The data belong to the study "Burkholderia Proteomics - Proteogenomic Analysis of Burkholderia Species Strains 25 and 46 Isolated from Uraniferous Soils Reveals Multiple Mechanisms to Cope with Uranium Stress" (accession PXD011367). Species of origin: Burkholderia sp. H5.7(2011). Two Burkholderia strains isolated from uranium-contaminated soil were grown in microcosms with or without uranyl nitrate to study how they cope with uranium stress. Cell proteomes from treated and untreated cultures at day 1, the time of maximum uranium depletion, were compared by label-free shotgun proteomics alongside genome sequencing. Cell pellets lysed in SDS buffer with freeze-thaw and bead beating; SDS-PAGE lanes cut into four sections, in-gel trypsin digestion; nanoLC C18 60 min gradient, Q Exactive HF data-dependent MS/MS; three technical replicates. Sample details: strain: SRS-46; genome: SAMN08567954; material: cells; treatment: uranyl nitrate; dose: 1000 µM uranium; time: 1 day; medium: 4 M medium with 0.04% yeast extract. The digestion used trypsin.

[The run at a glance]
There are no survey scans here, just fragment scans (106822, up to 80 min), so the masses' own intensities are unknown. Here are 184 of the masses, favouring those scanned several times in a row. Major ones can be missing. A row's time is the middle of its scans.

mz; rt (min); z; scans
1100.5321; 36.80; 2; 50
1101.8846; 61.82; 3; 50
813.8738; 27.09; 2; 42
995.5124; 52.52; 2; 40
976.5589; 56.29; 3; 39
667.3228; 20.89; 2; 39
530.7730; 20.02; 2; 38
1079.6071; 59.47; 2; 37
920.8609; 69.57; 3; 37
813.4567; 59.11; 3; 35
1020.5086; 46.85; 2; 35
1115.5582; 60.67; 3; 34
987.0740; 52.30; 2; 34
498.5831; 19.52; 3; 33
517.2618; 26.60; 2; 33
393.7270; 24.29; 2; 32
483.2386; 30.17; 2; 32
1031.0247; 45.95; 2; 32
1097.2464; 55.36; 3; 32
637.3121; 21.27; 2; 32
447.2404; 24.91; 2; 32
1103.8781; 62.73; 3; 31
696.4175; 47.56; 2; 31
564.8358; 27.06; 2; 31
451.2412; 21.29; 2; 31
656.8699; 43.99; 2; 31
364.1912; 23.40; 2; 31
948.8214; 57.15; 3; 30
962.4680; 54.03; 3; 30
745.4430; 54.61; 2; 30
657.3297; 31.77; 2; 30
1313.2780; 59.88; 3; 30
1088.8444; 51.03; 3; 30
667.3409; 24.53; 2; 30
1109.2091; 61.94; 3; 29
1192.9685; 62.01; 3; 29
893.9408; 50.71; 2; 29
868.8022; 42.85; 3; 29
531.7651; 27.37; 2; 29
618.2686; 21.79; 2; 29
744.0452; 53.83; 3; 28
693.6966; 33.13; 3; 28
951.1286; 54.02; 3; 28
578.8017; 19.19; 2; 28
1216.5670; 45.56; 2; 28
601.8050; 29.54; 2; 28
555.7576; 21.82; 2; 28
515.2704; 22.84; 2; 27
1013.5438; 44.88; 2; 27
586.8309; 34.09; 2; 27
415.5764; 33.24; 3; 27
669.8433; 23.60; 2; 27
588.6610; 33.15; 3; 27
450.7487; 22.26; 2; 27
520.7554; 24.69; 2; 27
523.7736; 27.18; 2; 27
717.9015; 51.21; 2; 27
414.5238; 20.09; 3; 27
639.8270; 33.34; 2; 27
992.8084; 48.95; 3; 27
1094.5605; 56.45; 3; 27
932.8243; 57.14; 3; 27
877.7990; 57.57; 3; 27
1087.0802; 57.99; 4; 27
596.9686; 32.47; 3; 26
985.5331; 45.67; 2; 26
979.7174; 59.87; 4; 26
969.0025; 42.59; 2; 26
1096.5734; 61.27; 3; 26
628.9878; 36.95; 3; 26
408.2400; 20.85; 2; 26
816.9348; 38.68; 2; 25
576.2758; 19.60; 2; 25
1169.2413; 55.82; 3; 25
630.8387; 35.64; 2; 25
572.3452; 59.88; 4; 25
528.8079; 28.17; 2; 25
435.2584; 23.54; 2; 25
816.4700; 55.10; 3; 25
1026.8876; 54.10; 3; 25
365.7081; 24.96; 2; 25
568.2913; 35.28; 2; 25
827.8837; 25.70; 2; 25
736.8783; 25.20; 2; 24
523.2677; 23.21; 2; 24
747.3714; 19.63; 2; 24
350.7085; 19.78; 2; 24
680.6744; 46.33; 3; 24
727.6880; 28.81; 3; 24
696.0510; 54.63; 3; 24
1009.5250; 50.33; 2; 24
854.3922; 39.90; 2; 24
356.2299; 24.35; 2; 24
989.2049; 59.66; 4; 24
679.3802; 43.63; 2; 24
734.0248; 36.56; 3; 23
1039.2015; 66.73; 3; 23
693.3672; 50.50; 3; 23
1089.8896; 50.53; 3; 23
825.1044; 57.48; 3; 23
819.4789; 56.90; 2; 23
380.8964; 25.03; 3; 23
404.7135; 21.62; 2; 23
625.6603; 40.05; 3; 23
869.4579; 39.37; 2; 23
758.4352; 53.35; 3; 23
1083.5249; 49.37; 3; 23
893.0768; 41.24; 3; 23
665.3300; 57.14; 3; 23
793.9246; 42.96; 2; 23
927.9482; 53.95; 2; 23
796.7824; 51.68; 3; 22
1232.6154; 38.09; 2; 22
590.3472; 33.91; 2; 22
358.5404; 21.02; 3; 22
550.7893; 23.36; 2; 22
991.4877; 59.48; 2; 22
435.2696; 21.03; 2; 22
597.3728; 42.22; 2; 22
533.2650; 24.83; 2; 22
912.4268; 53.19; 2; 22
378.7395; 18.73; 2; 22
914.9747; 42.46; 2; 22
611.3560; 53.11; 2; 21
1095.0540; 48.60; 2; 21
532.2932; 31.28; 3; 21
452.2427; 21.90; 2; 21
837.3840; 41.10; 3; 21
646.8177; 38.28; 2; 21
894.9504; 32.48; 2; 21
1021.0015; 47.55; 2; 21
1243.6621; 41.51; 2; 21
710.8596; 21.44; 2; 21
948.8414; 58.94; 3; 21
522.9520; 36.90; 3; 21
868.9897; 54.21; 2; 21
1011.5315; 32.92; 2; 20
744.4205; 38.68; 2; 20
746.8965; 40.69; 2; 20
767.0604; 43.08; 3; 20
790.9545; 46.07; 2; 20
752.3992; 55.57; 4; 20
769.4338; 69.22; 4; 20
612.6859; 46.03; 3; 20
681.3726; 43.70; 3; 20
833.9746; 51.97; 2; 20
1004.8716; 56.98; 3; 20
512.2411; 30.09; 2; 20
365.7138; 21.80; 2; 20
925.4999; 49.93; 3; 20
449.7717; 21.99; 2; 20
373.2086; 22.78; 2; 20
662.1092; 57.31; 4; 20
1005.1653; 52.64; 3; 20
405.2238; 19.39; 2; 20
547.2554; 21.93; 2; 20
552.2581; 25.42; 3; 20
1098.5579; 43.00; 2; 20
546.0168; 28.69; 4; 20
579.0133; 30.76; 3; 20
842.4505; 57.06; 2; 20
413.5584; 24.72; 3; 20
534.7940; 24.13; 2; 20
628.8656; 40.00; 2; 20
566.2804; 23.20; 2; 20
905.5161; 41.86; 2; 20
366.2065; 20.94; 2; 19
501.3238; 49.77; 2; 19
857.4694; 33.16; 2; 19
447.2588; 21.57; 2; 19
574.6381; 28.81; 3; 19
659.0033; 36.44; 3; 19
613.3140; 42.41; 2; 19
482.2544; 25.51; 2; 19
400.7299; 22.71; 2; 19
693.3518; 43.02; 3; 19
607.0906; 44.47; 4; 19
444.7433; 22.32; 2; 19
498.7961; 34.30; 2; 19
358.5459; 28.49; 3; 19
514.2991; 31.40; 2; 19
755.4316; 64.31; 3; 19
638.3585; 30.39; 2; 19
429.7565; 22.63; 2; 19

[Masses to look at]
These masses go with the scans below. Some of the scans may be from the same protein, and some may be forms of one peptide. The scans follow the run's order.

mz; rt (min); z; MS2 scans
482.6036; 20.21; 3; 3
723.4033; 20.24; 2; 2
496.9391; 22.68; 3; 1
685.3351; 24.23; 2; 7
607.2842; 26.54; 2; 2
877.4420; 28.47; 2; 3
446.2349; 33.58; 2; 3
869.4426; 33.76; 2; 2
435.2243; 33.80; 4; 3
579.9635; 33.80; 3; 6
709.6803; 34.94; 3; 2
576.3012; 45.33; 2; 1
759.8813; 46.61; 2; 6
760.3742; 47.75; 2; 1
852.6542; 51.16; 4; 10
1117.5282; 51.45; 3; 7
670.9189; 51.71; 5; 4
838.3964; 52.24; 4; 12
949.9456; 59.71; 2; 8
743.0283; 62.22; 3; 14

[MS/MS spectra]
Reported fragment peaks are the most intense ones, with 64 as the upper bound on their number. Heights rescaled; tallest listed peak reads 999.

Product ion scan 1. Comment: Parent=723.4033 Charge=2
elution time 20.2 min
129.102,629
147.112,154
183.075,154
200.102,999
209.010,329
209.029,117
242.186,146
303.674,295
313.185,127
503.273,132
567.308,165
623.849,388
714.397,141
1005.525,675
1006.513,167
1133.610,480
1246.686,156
Interpreted peaks: {"y1": 147.112, "y4": 503.273, "y9": 1005.525, "y10": 1133.610, "y10++": 567.308, "y11": 1246.686, "y11++": 623.849, "b2": 200.102, "b3": 313.185, "y1-H2O": 129.102, "y2-H2O": 242.186, "b2-NH3": 183.075, "precursor-H2O++": 714.397}
Likeliest peptide: AQLKGSKTEENLK (probable)
Source protein: Rubrerythrin (BGV66_16430, A0A108NGF1, Burkholderia ubonensis)

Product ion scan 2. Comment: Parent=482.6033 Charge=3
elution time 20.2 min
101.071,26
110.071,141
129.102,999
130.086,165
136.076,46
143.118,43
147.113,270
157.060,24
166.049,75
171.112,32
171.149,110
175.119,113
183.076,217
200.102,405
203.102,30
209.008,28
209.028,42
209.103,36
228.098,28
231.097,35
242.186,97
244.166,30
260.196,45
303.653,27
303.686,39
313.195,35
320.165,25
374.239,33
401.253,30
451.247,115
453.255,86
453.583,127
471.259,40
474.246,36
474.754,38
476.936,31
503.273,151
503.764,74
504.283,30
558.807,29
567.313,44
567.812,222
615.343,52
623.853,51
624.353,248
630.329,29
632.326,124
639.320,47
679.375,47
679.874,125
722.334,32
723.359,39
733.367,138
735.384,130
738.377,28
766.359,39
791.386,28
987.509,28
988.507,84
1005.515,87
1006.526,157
Same neutral mass as scan 1, in a different charge state and at about the same time. The peaks in common include that scan's b2, y1, y4, y9, y10++ and y11++.
Interpreted peaks: {"y1": 147.113, "y2": 260.196, "y3": 374.239, "y4": 503.273, "y5": 632.326, "y6": 733.367, "y8++": 474.754, "y9": 1005.515, "y10++": 567.313, "y11++": 623.853, "b2": 200.102, "y1-H2O": 129.102, "y1-NH3": 130.086, "y2-H2O": 242.186, "y9-H2O": 987.509, "y9-NH3": 988.507, "y10-NH3++": 558.807, "y11-NH3++": 615.343, "y12-NH3++": 679.375, "b2-NH3": 183.076, "precursor-NH3+++": 476.936, "internal KGSK": 401.253, "imm. Q": 101.071}
Likeliest peptide: AQLKGSKTEENLK (secure)
Source protein: Rubrerythrin (BGV66_16430, A0A108NGF1, Burkholderia ubonensis)

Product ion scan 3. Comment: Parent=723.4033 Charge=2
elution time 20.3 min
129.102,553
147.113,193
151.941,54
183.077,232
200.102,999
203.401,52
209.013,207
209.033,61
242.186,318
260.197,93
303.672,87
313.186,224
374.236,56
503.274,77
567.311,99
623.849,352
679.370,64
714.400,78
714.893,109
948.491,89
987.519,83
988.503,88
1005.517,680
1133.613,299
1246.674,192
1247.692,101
The same precursor as scan 1 and at about the same time. Recurring here: that scan's b2, b3, y1, y4, y9, y10, y10++ and y11++.
Interpreted peaks: {"y1": 147.113, "y2": 260.197, "y3": 374.236, "y4": 503.274, "y8": 948.491, "y9": 1005.517, "y10": 1133.613, "y10++": 567.311, "y11++": 623.849, "b2": 200.102, "b3": 313.186, "y1-H2O": 129.102, "y2-H2O": 242.186, "y9-H2O": 987.519, "y9-NH3": 988.503, "y12-NH3++": 679.370, "b2-NH3": 183.077, "precursor-H2O++": 714.400, "precursor-NH3++": 714.893}
Likeliest peptide: AQLKGSKTEENLK (secure)
Source protein: Rubrerythrin (BGV66_16430, A0A108NGF1, Burkholderia ubonensis)

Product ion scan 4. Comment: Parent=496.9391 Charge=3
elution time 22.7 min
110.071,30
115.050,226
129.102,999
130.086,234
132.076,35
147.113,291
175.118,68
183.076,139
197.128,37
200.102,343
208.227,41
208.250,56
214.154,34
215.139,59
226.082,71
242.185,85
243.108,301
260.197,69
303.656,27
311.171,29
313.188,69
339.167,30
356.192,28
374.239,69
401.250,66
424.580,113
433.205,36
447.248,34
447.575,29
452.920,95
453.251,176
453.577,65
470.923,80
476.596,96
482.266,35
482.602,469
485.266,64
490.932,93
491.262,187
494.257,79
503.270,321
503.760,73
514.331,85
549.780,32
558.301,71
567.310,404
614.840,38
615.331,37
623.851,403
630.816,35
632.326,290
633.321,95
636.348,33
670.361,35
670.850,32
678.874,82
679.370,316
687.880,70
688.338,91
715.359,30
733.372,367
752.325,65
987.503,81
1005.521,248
Against scan 1, the neutral mass is about 43.00 Da heavier. The peaks in common include that scan's y1, y9, y10++ and y11++. Shifted by that mass: scan 1's b2 to 243.108, b3 to 356.192.
Interpreted peaks: {"y1": 147.113, "y2": 260.197, "y3": 374.239, "y5": 632.326, "y6": 733.372, "y9": 1005.521, "y10++": 567.310, "y11++": 623.851, "y12++": 687.880, "b1": 115.050, "b2": 243.108, "b3": 356.192, "y1-H2O": 129.102, "y1-NH3": 130.086, "y2-H2O": 242.185, "y4-H2O": 485.266, "y6-H2O": 715.359, "y9-H2O": 987.503, "y9-H2O++": 494.257, "y10-H2O++": 558.301, "y12-H2O++": 678.874, "y12-NH3++": 679.370, "b2-NH3": 226.082, "b3-NH3": 339.167, "b10-NH3++": 549.780, "precursor-H2O+++": 490.932, "precursor-NH3+++": 491.262, "internal KGSK": 401.250}
Likeliest peptide: [+43.0058]-AQLKGSKTEENLK (probable)
Source protein: Rubrerythrin (BGV66_16430, A0A108NGF1, Burkholderia ubonensis)

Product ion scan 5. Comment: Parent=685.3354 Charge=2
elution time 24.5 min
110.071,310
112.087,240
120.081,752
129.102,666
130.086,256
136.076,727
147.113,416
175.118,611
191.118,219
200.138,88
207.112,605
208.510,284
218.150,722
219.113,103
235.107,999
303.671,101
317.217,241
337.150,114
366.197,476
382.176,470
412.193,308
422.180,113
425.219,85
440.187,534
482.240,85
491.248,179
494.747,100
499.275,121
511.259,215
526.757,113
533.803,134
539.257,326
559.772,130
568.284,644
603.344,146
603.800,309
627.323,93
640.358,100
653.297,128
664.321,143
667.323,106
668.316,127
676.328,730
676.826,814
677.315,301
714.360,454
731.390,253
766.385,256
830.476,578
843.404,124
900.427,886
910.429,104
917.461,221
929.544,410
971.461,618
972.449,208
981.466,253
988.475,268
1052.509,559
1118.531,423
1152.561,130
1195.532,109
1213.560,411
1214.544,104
Interpreted peaks: {"y1": 175.118, "y6": 731.390, "y6++": 366.197, "y8": 917.461, "y9++": 494.747, "y10++": 568.284, "y11++": 603.800, "b2": 235.107, "b3": 382.176, "b11": 1195.532, "y4-NH3": 499.275, "y5-NH3": 627.323, "y6-NH3": 714.360, "y7-NH3": 843.404, "y8-NH3": 900.427, "y9-NH3": 971.461, "y10-NH3": 1118.531, "y10-NH3++": 559.772, "a2": 207.112, "precursor-H2O++": 676.328, "precursor-NH3++": 676.826, "internal AF-CO": 191.118, "internal AF": 219.113, "imm. R-NH3": 112.087, "imm. F": 120.081, "imm. Y": 136.076}
Likeliest peptide: YAFAGESQANRR (secure)
Source protein: Rubrerythrin (BGV66_16430, A0A108NGF1, Burkholderia ubonensis)
Another precursor seems to contribute: SGGTHVNISGAAVAK, 2+, precursor 684.87. Ions: y1 147.113, y2 218.150, y3 317.217, b5 440.187, b6 539.257, y7 603.344, b7 653.297, b8 766.385, y9 830.476, b10 910.429, y10 929.544, b11 981.466, b12 1052.509

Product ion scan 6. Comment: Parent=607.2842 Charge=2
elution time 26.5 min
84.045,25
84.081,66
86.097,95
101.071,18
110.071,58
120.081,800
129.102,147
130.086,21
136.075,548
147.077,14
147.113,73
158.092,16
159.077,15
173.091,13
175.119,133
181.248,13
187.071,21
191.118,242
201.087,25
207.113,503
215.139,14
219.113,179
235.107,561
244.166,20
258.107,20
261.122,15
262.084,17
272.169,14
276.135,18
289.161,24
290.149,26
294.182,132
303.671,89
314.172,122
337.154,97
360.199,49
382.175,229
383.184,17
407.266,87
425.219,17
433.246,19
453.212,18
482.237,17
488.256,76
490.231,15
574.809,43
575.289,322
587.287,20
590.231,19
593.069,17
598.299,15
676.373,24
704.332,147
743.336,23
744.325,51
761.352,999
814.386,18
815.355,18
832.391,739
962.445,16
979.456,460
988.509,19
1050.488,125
Against scan 5, the neutral mass is about 156.10 Da lighter. The peaks in common include scan 5's b2, b3 and y1. Shifted by that mass, divided by the ion's charge: that scan's y6 to 575.289 (y5 here), y8 to 761.352 (y7 here), y10++ to 490.231 (y9++ here).
Interpreted peaks: {"y1": 175.119, "y2": 289.161, "y3": 360.199, "y4": 488.256, "y5": 575.289, "y6": 704.332, "y7": 761.352, "y8": 832.391, "y9": 979.456, "y9++": 490.231, "y10": 1050.488, "b2": 235.107, "b3": 382.175, "b4": 453.212, "y1-NH3": 158.092, "y7-H2O": 743.336, "y7-NH3": 744.325, "y8-H2O": 814.386, "y8-NH3": 815.355, "a2": 207.113, "a4": 425.219, "internal GE-CO": 159.077, "internal GE": 187.071, "internal AF-CO": 191.118, "internal AF": 219.113, "internal AGE": 258.107, "internal FAG": 276.135, "internal AFA": 290.149, "imm. E-H2O": 84.045, "imm. Q": 101.071, "imm. F": 120.081, "imm. Y": 136.075}
Likeliest peptide: YAFAGESQANR (secure)
Source protein: Rubrerythrin (BGV66_16430, A0A108NGF1, Burkholderia ubonensis)

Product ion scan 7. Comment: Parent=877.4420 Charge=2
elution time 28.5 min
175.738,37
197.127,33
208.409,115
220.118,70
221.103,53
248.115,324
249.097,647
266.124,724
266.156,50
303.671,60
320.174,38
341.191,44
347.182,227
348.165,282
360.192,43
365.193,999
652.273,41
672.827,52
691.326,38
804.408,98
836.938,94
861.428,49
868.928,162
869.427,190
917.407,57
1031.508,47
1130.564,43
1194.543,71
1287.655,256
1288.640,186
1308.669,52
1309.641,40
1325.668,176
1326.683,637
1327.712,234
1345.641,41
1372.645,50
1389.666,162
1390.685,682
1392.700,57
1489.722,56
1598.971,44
Interpreted peaks: {"y3": 341.191, "y8": 917.407, "y12": 1389.666, "b2": 266.124, "b3": 365.193, "y12-CH4SO": 1325.668, "y12-NH3": 1372.645, "y14-H2O++": 804.408, "b2-H2O": 248.115, "b2-NH3": 249.097, "b3-H2O": 347.182, "b3-NH3": 348.165, "precursor-NH3++": 868.928, "internal VP": 197.127, "internal PVY": 360.192, "precursor-NH3++ 13C": 869.427}
Likeliest peptide: QHVPVYISENM[+15.9949]VGHK (probable)
Source protein: Small ribosomal subunit protein uS19 (rpsS, A0A081V0Y2, Burkholderia cepacia)

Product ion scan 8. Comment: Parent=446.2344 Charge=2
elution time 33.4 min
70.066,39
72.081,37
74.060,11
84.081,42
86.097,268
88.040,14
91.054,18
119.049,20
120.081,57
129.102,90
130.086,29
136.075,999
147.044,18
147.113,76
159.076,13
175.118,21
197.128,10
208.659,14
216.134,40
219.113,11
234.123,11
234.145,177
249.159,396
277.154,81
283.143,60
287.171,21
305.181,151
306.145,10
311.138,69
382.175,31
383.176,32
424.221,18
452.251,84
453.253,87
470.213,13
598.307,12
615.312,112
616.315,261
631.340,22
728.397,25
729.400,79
Interpreted peaks: {"y1": 147.113, "y2": 234.145, "y3": 305.181, "y4": 452.251, "y5": 615.312, "y6": 728.397, "b2": 277.154, "y1-H2O": 129.102, "y1-NH3": 130.086, "y2-H2O": 216.134, "y3-H2O": 287.171, "a2": 249.159, "internal AS": 159.076, "internal FA": 219.113, "internal YF-CO": 283.143, "internal FAS": 306.145, "internal YF": 311.138, "internal YFA": 382.175, "internal LYF": 424.221, "imm. K-NH3": 84.081, "imm. L/I": 86.097, "imm. F": 120.081, "imm. Y": 136.075}
Likeliest peptide: YLYFASK (secure)
Source protein: Rubrerythrin (BGV66_16430, A0A108NGF1, Burkholderia ubonensis)

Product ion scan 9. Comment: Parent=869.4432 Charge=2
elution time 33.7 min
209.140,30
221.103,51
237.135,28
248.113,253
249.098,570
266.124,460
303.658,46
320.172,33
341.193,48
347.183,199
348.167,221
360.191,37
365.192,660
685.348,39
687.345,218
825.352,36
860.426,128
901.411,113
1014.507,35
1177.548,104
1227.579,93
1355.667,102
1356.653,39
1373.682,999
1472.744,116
Relative to scan 7, the neutral mass is about 16.00 Da lighter. Shared peaks include scan 7's b2, b3 and y3. Moved by the same mass: that scan's y8 to 901.411, y12 to 1373.682.
Interpreted peaks: {"y3": 341.193, "y6": 685.348, "y8": 901.411, "y9": 1014.507, "y10": 1177.548, "y12": 1373.682, "y12++": 687.345, "y13": 1472.744, "b2": 266.124, "b3": 365.192, "y12-H2O": 1355.667, "y12-NH3": 1356.653, "b2-H2O": 248.113, "b2-NH3": 249.098, "b3-H2O": 347.183, "b3-NH3": 348.167, "precursor-H2O++": 860.426, "internal HV-CO": 209.140, "internal HV": 237.135, "internal PVY": 360.191}
Likeliest peptide: QHVPVYISENMVGHK (secure)
Source protein: Small ribosomal subunit protein uS19 (rpsS, A0A081V0Y2, Burkholderia cepacia)

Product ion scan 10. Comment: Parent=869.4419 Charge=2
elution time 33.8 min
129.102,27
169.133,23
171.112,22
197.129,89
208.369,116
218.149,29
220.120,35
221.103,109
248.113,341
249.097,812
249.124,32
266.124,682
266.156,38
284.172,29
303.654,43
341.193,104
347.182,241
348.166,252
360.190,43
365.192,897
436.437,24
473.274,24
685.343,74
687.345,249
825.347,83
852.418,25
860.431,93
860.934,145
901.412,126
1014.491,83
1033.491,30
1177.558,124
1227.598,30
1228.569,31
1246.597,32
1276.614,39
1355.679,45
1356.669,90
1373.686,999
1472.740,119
Same precursor as scan 9 and at about the same time. The peaks in common include scan 9's y3, y6, y8, y9, y10, y12, y12++ and y13.
Interpreted peaks: {"y2": 284.172, "y3": 341.193, "y6": 685.343, "y8": 901.412, "y9": 1014.491, "y10": 1177.558, "y11": 1276.614, "y12": 1373.686, "y12++": 687.345, "y13": 1472.740, "b2": 266.124, "b3": 365.192, "y1-H2O": 129.102, "y12-H2O": 1355.679, "y12-NH3": 1356.669, "b2-H2O": 248.113, "b2-NH3": 249.097, "b3-H2O": 347.182, "b3-NH3": 348.166, "precursor-H2O++": 860.431, "precursor-NH3++": 860.934, "internal VP-CO": 169.133, "internal VP": 197.129, "internal PVY": 360.190, "internal PVYI": 473.274}
Likeliest peptide: QHVPVYISENMVGHK (secure)
Source protein: Small ribosomal subunit protein uS19 (rpsS, A0A081V0Y2, Burkholderia cepacia)

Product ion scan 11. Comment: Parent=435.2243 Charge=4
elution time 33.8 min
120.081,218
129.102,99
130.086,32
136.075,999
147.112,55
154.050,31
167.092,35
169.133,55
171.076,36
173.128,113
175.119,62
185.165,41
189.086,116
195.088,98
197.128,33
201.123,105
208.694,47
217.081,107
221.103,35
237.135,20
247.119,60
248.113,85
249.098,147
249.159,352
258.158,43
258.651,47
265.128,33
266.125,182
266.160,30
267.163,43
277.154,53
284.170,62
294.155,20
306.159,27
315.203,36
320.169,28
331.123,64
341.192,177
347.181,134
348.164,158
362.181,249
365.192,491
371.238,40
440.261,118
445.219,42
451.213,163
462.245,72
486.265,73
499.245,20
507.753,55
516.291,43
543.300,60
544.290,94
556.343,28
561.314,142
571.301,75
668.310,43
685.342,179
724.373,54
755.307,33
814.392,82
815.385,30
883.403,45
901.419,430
The same neutral mass as scan 10, in a different charge state and at about the same time. Recurring here: that scan's b2, b3, y2, y3, y6 and y8.
Interpreted peaks: {"y1": 147.112, "y2": 284.170, "y3": 341.192, "y4": 440.261, "y5": 571.301, "y6": 685.342, "y7": 814.392, "y8": 901.419, "y8++": 451.213, "y9++": 507.753, "b2": 266.125, "b3": 365.192, "b4": 462.245, "b5": 561.314, "b6": 724.373, "y1-H2O": 129.102, "y1-NH3": 130.086, "y2-H2O": 266.160, "y6-NH3": 668.310, "y8-H2O": 883.403, "y9-NH3++": 499.245, "b2-H2O": 248.113, "b2-NH3": 249.098, "b3-H2O": 347.181, "b3-NH3": 348.164, "b4-NH3": 445.219, "b5-H2O": 543.300, "b5-NH3": 544.290, "internal GH-CO": 167.092, "internal VP-CO": 169.133, "internal IS-CO": 173.128, "internal SE-CO": 189.086, "internal GH": 195.088, "internal VP": 197.128, "internal IS": 201.123, "internal SE": 217.081, "internal HV": 237.135, "internal YI-CO": 249.159, "internal YI": 277.154, "internal VGH": 294.155, "internal SEN": 331.123, "imm. Y": 136.075}
Likeliest peptide: QHVPVYISENMVGHK (secure)
Source protein: Small ribosomal subunit protein uS19 (rpsS, A0A081V0Y2, Burkholderia cepacia)

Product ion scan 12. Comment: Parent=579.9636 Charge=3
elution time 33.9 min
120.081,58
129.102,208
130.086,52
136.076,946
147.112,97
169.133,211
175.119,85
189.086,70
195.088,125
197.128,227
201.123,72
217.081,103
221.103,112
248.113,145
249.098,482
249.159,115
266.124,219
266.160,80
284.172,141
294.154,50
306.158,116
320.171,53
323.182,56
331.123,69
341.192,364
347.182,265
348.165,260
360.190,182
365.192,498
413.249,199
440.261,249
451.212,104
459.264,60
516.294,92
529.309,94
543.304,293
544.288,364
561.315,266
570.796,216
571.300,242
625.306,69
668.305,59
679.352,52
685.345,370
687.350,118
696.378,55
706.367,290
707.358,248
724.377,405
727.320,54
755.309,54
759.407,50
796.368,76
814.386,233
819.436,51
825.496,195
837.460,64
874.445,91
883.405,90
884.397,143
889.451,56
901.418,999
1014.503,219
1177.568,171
The same neutral mass as scan 10, in a different charge state and at about the same time. Shared peaks include that scan's b3, y2, y3, y6, y8, y9, y10 and y12++.
Interpreted peaks: {"y1": 147.112, "y2": 284.172, "y3": 341.192, "y4": 440.261, "y5": 571.300, "y6": 685.345, "y7": 814.386, "y8": 901.418, "y8++": 451.212, "y9": 1014.503, "y10": 1177.568, "y12++": 687.350, "b2": 266.124, "b3": 365.192, "b5": 561.315, "b6": 724.377, "b7": 837.460, "y1-H2O": 129.102, "y1-NH3": 130.086, "y2-H2O": 266.160, "y3-H2O": 323.182, "y8-H2O": 883.405, "y8-NH3": 884.397, "b2-H2O": 248.113, "b2-NH3": 249.098, "b3-H2O": 347.182, "b3-NH3": 348.165, "b5-H2O": 543.304, "b5-NH3": 544.288, "b6-H2O": 706.367, "a6": 696.378, "internal VP-CO": 169.133, "internal SE-CO": 189.086, "internal GH": 195.088, "internal VP": 197.128, "internal IS": 201.123, "internal SE": 217.081, "internal VGH": 294.154, "internal SEN": 331.123, "internal PVY": 360.190, "imm. Y": 136.076}
Likeliest peptide: QHVPVYISENMVGHK (secure)
Source protein: Small ribosomal subunit protein uS19 (rpsS, A0A081V0Y2, Burkholderia cepacia)

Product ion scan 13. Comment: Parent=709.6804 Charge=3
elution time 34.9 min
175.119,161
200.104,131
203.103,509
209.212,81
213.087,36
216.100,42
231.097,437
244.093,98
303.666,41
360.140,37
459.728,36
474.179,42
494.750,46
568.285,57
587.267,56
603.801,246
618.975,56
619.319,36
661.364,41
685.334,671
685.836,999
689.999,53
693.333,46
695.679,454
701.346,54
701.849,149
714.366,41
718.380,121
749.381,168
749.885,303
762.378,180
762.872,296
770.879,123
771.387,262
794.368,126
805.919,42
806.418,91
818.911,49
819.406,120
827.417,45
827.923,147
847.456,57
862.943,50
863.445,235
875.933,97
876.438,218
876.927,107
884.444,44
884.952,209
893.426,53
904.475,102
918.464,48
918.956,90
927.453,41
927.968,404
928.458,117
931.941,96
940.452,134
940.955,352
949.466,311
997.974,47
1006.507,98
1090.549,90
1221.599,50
Compared with scan 5, this peptide measures about 757.36 Da heavier. The peaks in common include that scan's y1, y9++, y10++ and y11++.
Interpreted peaks: {"y1": 175.119, "y9++": 494.750, "y10++": 568.285, "y11++": 603.801, "y12++": 685.334, "y13++": 770.879, "y14++": 827.417, "y15++": 884.444, "b2": 231.097, "b3": 360.140, "b4": 474.179, "b5": 587.267, "y6-NH3": 714.366, "y13-NH3++": 762.378, "y14-NH3++": 818.911, "y15-NH3++": 875.933, "y16-NH3++": 940.452, "b2-H2O": 213.087, "a2": 203.103, "y12++ 13C": 685.836}
Likeliest peptide: TEENLK[+43.0058]YAFAGESQANRR (probable)
Source protein: Rubrerythrin (BGV66_16430, A0A108NGF1, Burkholderia ubonensis)

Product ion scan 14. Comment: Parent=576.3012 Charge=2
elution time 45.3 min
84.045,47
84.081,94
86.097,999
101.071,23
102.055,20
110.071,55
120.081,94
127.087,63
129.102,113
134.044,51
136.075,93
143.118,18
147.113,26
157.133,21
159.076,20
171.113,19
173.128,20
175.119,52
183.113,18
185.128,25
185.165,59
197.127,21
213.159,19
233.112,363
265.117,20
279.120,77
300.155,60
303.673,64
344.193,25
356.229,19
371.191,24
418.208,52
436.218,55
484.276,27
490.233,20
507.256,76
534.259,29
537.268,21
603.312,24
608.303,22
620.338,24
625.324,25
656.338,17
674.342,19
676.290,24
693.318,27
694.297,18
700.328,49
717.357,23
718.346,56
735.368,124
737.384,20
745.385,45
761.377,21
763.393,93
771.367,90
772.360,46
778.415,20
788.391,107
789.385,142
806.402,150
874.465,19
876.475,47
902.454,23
Interpreted peaks: {"y1": 134.044, "y2": 233.112, "b2": 265.117, "b3": 436.218, "b4": 507.256, "b5": 620.338, "b6": 735.368, "b7": 806.402, "b3-H2O": 418.208, "b4-NH3": 490.233, "b5-NH3": 603.312, "b6-H2O": 717.357, "b7-H2O": 788.391, "b8-NH3": 902.454, "internal AL-CO": 157.133, "internal AL": 185.128, "internal LV-CO": 185.165, "internal LV": 213.159, "internal ALD": 300.155, "internal TK[+43.0058]A": 344.193, "internal K[+43.0058]AL": 356.229, "internal ALDA": 371.191, "imm. L/I": 86.097, "imm. Y": 136.075}
Likeliest peptide: YTK[+43.0058]ALDALVD (probable)
Source protein: Rubrerythrin (BGV66_16430, A0A108NGF1, Burkholderia ubonensis)

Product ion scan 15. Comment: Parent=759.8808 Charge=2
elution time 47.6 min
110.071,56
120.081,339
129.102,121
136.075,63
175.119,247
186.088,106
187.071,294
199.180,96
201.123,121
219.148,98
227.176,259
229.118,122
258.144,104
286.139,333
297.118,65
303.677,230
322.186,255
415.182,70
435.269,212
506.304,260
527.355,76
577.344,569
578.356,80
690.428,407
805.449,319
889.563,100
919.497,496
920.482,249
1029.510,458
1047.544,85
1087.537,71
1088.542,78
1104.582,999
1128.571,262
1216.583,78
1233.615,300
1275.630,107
Interpreted peaks: {"y1": 175.119, "y2": 322.186, "y3": 435.269, "y4": 506.304, "y5": 577.344, "y6": 690.428, "y7": 805.449, "y8": 919.497, "y9": 1047.544, "y10": 1104.582, "y11": 1233.615, "b2": 187.071, "b3": 286.139, "b4": 415.182, "y10-NH3": 1087.537, "y11-NH3": 1216.583, "a3": 258.144, "internal GQ": 186.088, "internal VE-CO": 201.123, "internal VE": 229.118, "imm. F": 120.081, "y10-NH3 13C": 1088.542}
Likeliest peptide: ADVEGQNDIAALFR (favoured); or ADVEGQNDLAALFR (outside chance)
The sequence fits with Ile and with Leu.
Source protein: Rubrerythrin (BGV66_16430, A0A108NGF1, Burkholderia ubonensis)

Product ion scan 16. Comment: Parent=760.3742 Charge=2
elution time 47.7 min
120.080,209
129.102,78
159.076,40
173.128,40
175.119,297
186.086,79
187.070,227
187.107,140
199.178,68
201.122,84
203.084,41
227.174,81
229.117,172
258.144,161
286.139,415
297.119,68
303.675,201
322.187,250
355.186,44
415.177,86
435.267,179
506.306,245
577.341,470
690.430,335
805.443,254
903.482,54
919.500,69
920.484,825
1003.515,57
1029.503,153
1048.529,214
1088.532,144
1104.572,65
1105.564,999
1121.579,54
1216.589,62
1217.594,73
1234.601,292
Interpreted peaks: {"y1": 175.119, "y2": 322.187, "y3": 435.267, "y4": 506.306, "y5": 577.341, "y6": 690.430, "y7": 805.443, "y8": 920.484, "y9": 1048.529, "y10": 1105.564, "y11": 1234.601, "b2": 187.070, "b3": 286.139, "b4": 415.177, "y10-NH3": 1088.532, "y11-H2O": 1216.589, "y11-NH3": 1217.594, "a2": 159.076, "a3": 258.144, "internal GQ": 186.086, "internal VE-CO": 201.122, "internal VE": 229.117, "imm. F": 120.080}
Likeliest peptide: ADVEGQN[+0.9840]DIAALFR (favoured); or ADVEGQN[+0.9840]DLAALFR (outside chance)
The sequence fits with Ile and with Leu.
Source protein: Rubrerythrin (BGV66_16430, A0A108NGF1, Burkholderia ubonensis)

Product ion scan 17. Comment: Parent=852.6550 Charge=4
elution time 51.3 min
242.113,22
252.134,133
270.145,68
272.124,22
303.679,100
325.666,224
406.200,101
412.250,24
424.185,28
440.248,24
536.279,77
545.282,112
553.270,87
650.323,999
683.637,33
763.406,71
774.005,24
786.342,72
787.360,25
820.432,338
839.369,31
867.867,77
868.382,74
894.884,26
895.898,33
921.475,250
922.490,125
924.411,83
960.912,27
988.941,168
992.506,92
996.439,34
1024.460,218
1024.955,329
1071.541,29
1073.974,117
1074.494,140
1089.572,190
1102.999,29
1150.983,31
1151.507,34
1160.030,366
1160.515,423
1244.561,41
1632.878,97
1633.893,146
Interpreted peaks: {"y4": 406.200, "y5": 553.270, "y6": 650.323, "y6++": 325.666, "y7": 763.406, "y8": 820.432, "y9": 921.475, "y10": 992.506, "y11": 1089.572, "y11++": 545.282, "b15++": 786.342, "b16++": 867.867, "b17++": 924.411, "b18++": 988.941, "b19++": 1024.460, "b20++": 1073.974, "b22++": 1160.030, "y11-H2O": 1071.541, "y11-H2O++": 536.279, "b3-H2O": 242.113, "internal PAT-H2O": 252.134, "internal PAT": 270.145, "internal VGD": 272.124, "internal PATGL": 440.248, "b19++ 13C": 1024.955}
Likeliest peptide: STAEGETGH[+57.0215]AHGHLEYLEAVGDPATGLPFGSSR (outside chance); or STAEGETGHAH[+57.0215]GHLEYLEAVGDPATGLPFGSSR (outside chance); or STAEGETGHAHGH[+57.0215]LEYLEAVGDPATGLPFGSSR (outside chance)
The site of the modification is ambiguous.
Source protein: Rubrerythrin (BGV66_16430, A0A108NGF1, Burkholderia ubonensis), if the peptide is right

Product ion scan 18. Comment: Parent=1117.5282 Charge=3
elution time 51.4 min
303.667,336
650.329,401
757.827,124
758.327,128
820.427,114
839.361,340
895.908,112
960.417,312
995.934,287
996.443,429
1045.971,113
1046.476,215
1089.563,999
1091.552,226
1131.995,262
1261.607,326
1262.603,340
Interpreted peaks: {"y6": 650.329, "y8": 820.427, "y11": 1089.563, "y13": 1261.607, "b15++": 757.827, "b16++": 839.361, "b17++": 895.908, "b18++": 960.417, "b19++": 995.934, "b15++ 13C": 758.327, "b19++ 13C": 996.443, "y13 13C": 1262.603}
Likeliest peptide: STAEGETGHAHGHLEYLEAVGDPATGLPFGSSR (probable)
Source protein: Rubrerythrin (BGV66_16430, A0A108NGF1, Burkholderia ubonensis)

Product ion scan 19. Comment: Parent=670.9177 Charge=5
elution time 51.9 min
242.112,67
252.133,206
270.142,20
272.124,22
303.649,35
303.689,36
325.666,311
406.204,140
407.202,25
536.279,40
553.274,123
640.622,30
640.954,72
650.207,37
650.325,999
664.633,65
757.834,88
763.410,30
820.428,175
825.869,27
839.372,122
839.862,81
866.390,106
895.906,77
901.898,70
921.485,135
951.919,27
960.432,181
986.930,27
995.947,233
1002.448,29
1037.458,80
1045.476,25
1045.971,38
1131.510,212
The same neutral mass as scan 18, at another charge. Recurring here: scan 18's b15++, b16++, b17++, b18++, b19++, y6 and y8.
Interpreted peaks: {"y4": 406.204, "y5": 553.274, "y6": 650.325, "y6++": 325.666, "y7": 763.410, "y8": 820.428, "y9": 921.485, "b15++": 757.834, "b16++": 839.372, "b17++": 895.906, "b18++": 960.432, "b18+++": 640.622, "b19++": 995.947, "b20++": 1045.476, "b22++": 1131.510, "y11-H2O++": 536.279, "b3-H2O": 242.112, "internal VGD": 272.124, "b20++ 13C": 1045.971}
Likeliest peptide: STAEGETGHAHGHLEYLEAVGDPATGLPFGSSR (probable)
Source protein: Rubrerythrin (BGV66_16430, A0A108NGF1, Burkholderia ubonensis)

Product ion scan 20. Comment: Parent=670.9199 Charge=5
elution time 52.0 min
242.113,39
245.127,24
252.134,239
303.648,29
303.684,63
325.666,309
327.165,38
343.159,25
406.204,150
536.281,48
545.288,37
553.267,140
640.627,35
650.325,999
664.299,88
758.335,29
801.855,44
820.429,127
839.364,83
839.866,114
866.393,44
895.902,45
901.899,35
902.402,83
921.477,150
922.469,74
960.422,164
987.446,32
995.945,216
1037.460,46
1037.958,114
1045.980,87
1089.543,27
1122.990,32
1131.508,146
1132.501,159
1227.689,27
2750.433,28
The same neutral mass as scan 18, in a different charge state. Shared peaks include that scan's b16++, b17++, b18++, b19++, y6 and y8.
Interpreted peaks: {"y4": 406.204, "y5": 553.267, "y6": 650.325, "y6++": 325.666, "y8": 820.429, "y9": 921.477, "y11++": 545.288, "b16++": 839.364, "b17++": 895.902, "b18++": 960.422, "b18+++": 640.627, "b19++": 995.945, "b19+++": 664.299, "b22++": 1131.508, "y2-NH3": 245.127, "y11-H2O++": 536.281, "b3-H2O": 242.113, "internal PATG": 327.165, "internal AVGD": 343.159, "b16++ 13C": 839.866}
Likeliest peptide: STAEGETGHAHGHLEYLEAVGDPATGLPFGSSR (probable)
Source protein: Rubrerythrin (BGV66_16430, A0A108NGF1, Burkholderia ubonensis)

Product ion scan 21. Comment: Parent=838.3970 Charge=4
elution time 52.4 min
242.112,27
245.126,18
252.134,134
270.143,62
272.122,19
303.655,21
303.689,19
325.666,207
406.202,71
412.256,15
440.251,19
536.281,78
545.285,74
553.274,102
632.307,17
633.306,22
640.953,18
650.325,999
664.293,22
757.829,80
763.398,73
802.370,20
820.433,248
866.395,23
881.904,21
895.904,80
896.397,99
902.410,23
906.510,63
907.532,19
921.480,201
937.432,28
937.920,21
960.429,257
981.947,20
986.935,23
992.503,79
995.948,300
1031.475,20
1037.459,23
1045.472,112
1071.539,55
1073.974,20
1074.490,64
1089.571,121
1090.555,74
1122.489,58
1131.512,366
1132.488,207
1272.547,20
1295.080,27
The same neutral mass as scan 18, in a different charge state. Shared peaks include scan 18's b15++, b17++, b18++, b19++, y6, y8 and y11.
Interpreted peaks: {"y4": 406.202, "y5": 553.274, "y6": 650.325, "y6++": 325.666, "y7": 763.398, "y8": 820.433, "y9": 921.480, "y10": 992.503, "y11": 1089.571, "y11++": 545.285, "b13": 1272.547, "b15++": 757.829, "b17++": 895.904, "b18++": 960.429, "b19++": 995.948, "b19+++": 664.293, "b20++": 1045.472, "b21++": 1073.974, "b22++": 1131.512, "y2-NH3": 245.126, "y6-H2O": 632.307, "y6-NH3": 633.306, "y11-H2O": 1071.539, "y11-H2O++": 536.281, "b3-H2O": 242.112, "b19-H2O++": 986.935, "b22-H2O++": 1122.489, "internal PAT-H2O": 252.134, "internal PAT": 270.143, "internal VGD": 272.122, "internal PATGL": 440.251, "b17++ 13C": 896.397}
Likeliest peptide: STAEGETGHAHGHLEYLEAVGDPATGLPFGSSR (probable)
Source protein: Rubrerythrin (BGV66_16430, A0A108NGF1, Burkholderia ubonensis)

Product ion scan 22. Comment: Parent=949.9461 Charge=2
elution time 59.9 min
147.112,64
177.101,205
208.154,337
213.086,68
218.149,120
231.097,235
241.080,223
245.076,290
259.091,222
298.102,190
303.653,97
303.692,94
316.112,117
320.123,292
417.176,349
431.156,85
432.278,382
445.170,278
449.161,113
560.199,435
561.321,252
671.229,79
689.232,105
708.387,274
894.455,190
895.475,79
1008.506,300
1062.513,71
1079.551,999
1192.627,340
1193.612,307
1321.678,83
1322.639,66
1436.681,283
Interpreted peaks: {"y1": 147.112, "y2": 218.149, "y4": 432.278, "y5": 561.321, "y6": 708.387, "y7": 894.455, "y8": 1008.506, "y9": 1079.551, "y10": 1192.627, "y11": 1321.678, "y12": 1436.681, "b2": 259.091, "b3": 316.112, "y9-NH3": 1062.513, "b2-H2O": 241.080, "b3-H2O": 298.102, "b4-H2O": 445.170, "b5-H2O": 560.199, "b6-H2O": 689.232, "a2": 231.097, "internal DE": 245.076, "internal GFD": 320.123, "internal EGFD": 449.161}
Likeliest peptide: EEGFDEIANWFETLAK (secure)
Source protein: Rubrerythrin (BGV66_16430, A0A108NGF1, Burkholderia ubonensis)

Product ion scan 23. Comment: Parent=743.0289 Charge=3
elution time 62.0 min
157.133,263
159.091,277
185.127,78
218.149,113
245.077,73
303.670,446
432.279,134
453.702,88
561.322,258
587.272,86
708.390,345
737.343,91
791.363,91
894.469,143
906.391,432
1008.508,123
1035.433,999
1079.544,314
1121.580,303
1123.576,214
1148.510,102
Compared with scan 22, this peptide measures about 328.19 Da heavier. Recurring here: that scan's y2, y4, y5, y6, y7, y8 and y9. Shifted by that mass: scan 22's b2 to 587.272 (b5 here).
Interpreted peaks: {"y2": 218.149, "y4": 432.279, "y5": 561.322, "y6": 708.390, "y7": 894.469, "y8": 1008.508, "y9": 1079.544, "b5": 587.272, "b7": 791.363, "b8": 906.391, "b8++": 453.702, "b9": 1035.433, "b10": 1148.510, "precursor-NH3+++": 737.343, "internal IA-CO": 157.133, "internal IA": 185.127, "internal DE": 245.077, "imm. W": 159.091}
Likeliest peptide: TAREEGFDEIANWFETLAK (secure)
Source protein: Rubrerythrin (BGV66_16430, A0A108NGF1, Burkholderia ubonensis)

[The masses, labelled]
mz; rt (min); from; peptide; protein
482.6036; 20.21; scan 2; AQLKGSKTEENLK; Rubrerythrin (A0A108NGF1)
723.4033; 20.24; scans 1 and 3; AQLKGSKTEENLK; Rubrerythrin (A0A108NGF1)
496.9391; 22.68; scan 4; [+43.0058]-AQLKGSKTEENLK; Rubrerythrin (A0A108NGF1)
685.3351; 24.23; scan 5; YAFAGESQANRR; Rubrerythrin (A0A108NGF1)
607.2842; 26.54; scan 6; YAFAGESQANR; Rubrerythrin (A0A108NGF1)
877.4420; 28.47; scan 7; QHVPVYISENM[+15.9949]VGHK; rpsS
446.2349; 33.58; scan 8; YLYFASK; Rubrerythrin (A0A108NGF1)
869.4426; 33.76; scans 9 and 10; QHVPVYISENMVGHK; rpsS
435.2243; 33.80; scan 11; QHVPVYISENMVGHK; rpsS
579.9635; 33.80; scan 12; QHVPVYISENMVGHK; rpsS
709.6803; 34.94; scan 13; TEENLK[+43.0058]YAFAGESQANRR; Rubrerythrin (A0A108NGF1)
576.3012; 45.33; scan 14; YTK[+43.0058]ALDALVD; Rubrerythrin (A0A108NGF1)
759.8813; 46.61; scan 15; ADVEGQNDIAALFR (I or L uncertain); Rubrerythrin (A0A108NGF1)
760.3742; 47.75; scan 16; ADVEGQN[+0.9840]DIAALFR (I or L uncertain); Rubrerythrin (A0A108NGF1)
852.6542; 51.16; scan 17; STAEGETGH[+57.0215]AHGHLEYLEAVGDPATGLPFGSSR (only a guess); Rubrerythrin (A0A108NGF1), if the peptide is right
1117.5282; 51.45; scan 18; STAEGETGHAHGHLEYLEAVGDPATGLPFGSSR; Rubrerythrin (A0A108NGF1)
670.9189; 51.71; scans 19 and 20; STAEGETGHAHGHLEYLEAVGDPATGLPFGSSR; Rubrerythrin (A0A108NGF1)
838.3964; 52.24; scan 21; STAEGETGHAHGHLEYLEAVGDPATGLPFGSSR; Rubrerythrin (A0A108NGF1)
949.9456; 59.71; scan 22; EEGFDEIANWFETLAK; Rubrerythrin (A0A108NGF1)
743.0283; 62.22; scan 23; TAREEGFDEIANWFETLAK; Rubrerythrin (A0A108NGF1)

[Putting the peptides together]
- Scans 1, 2, 3, 4, 5, 6, 8, 13, 14, 15, 16, 18, 19, 20, 21, 22 and 23: 10 peptides of Rubrerythrin (BGV66_16430, A0A108NGF1, Burkholderia ubonensis). These scans cover residues 2-80, 104-122 and 131-140 of its 140 residues. Scan 17 may belong here too.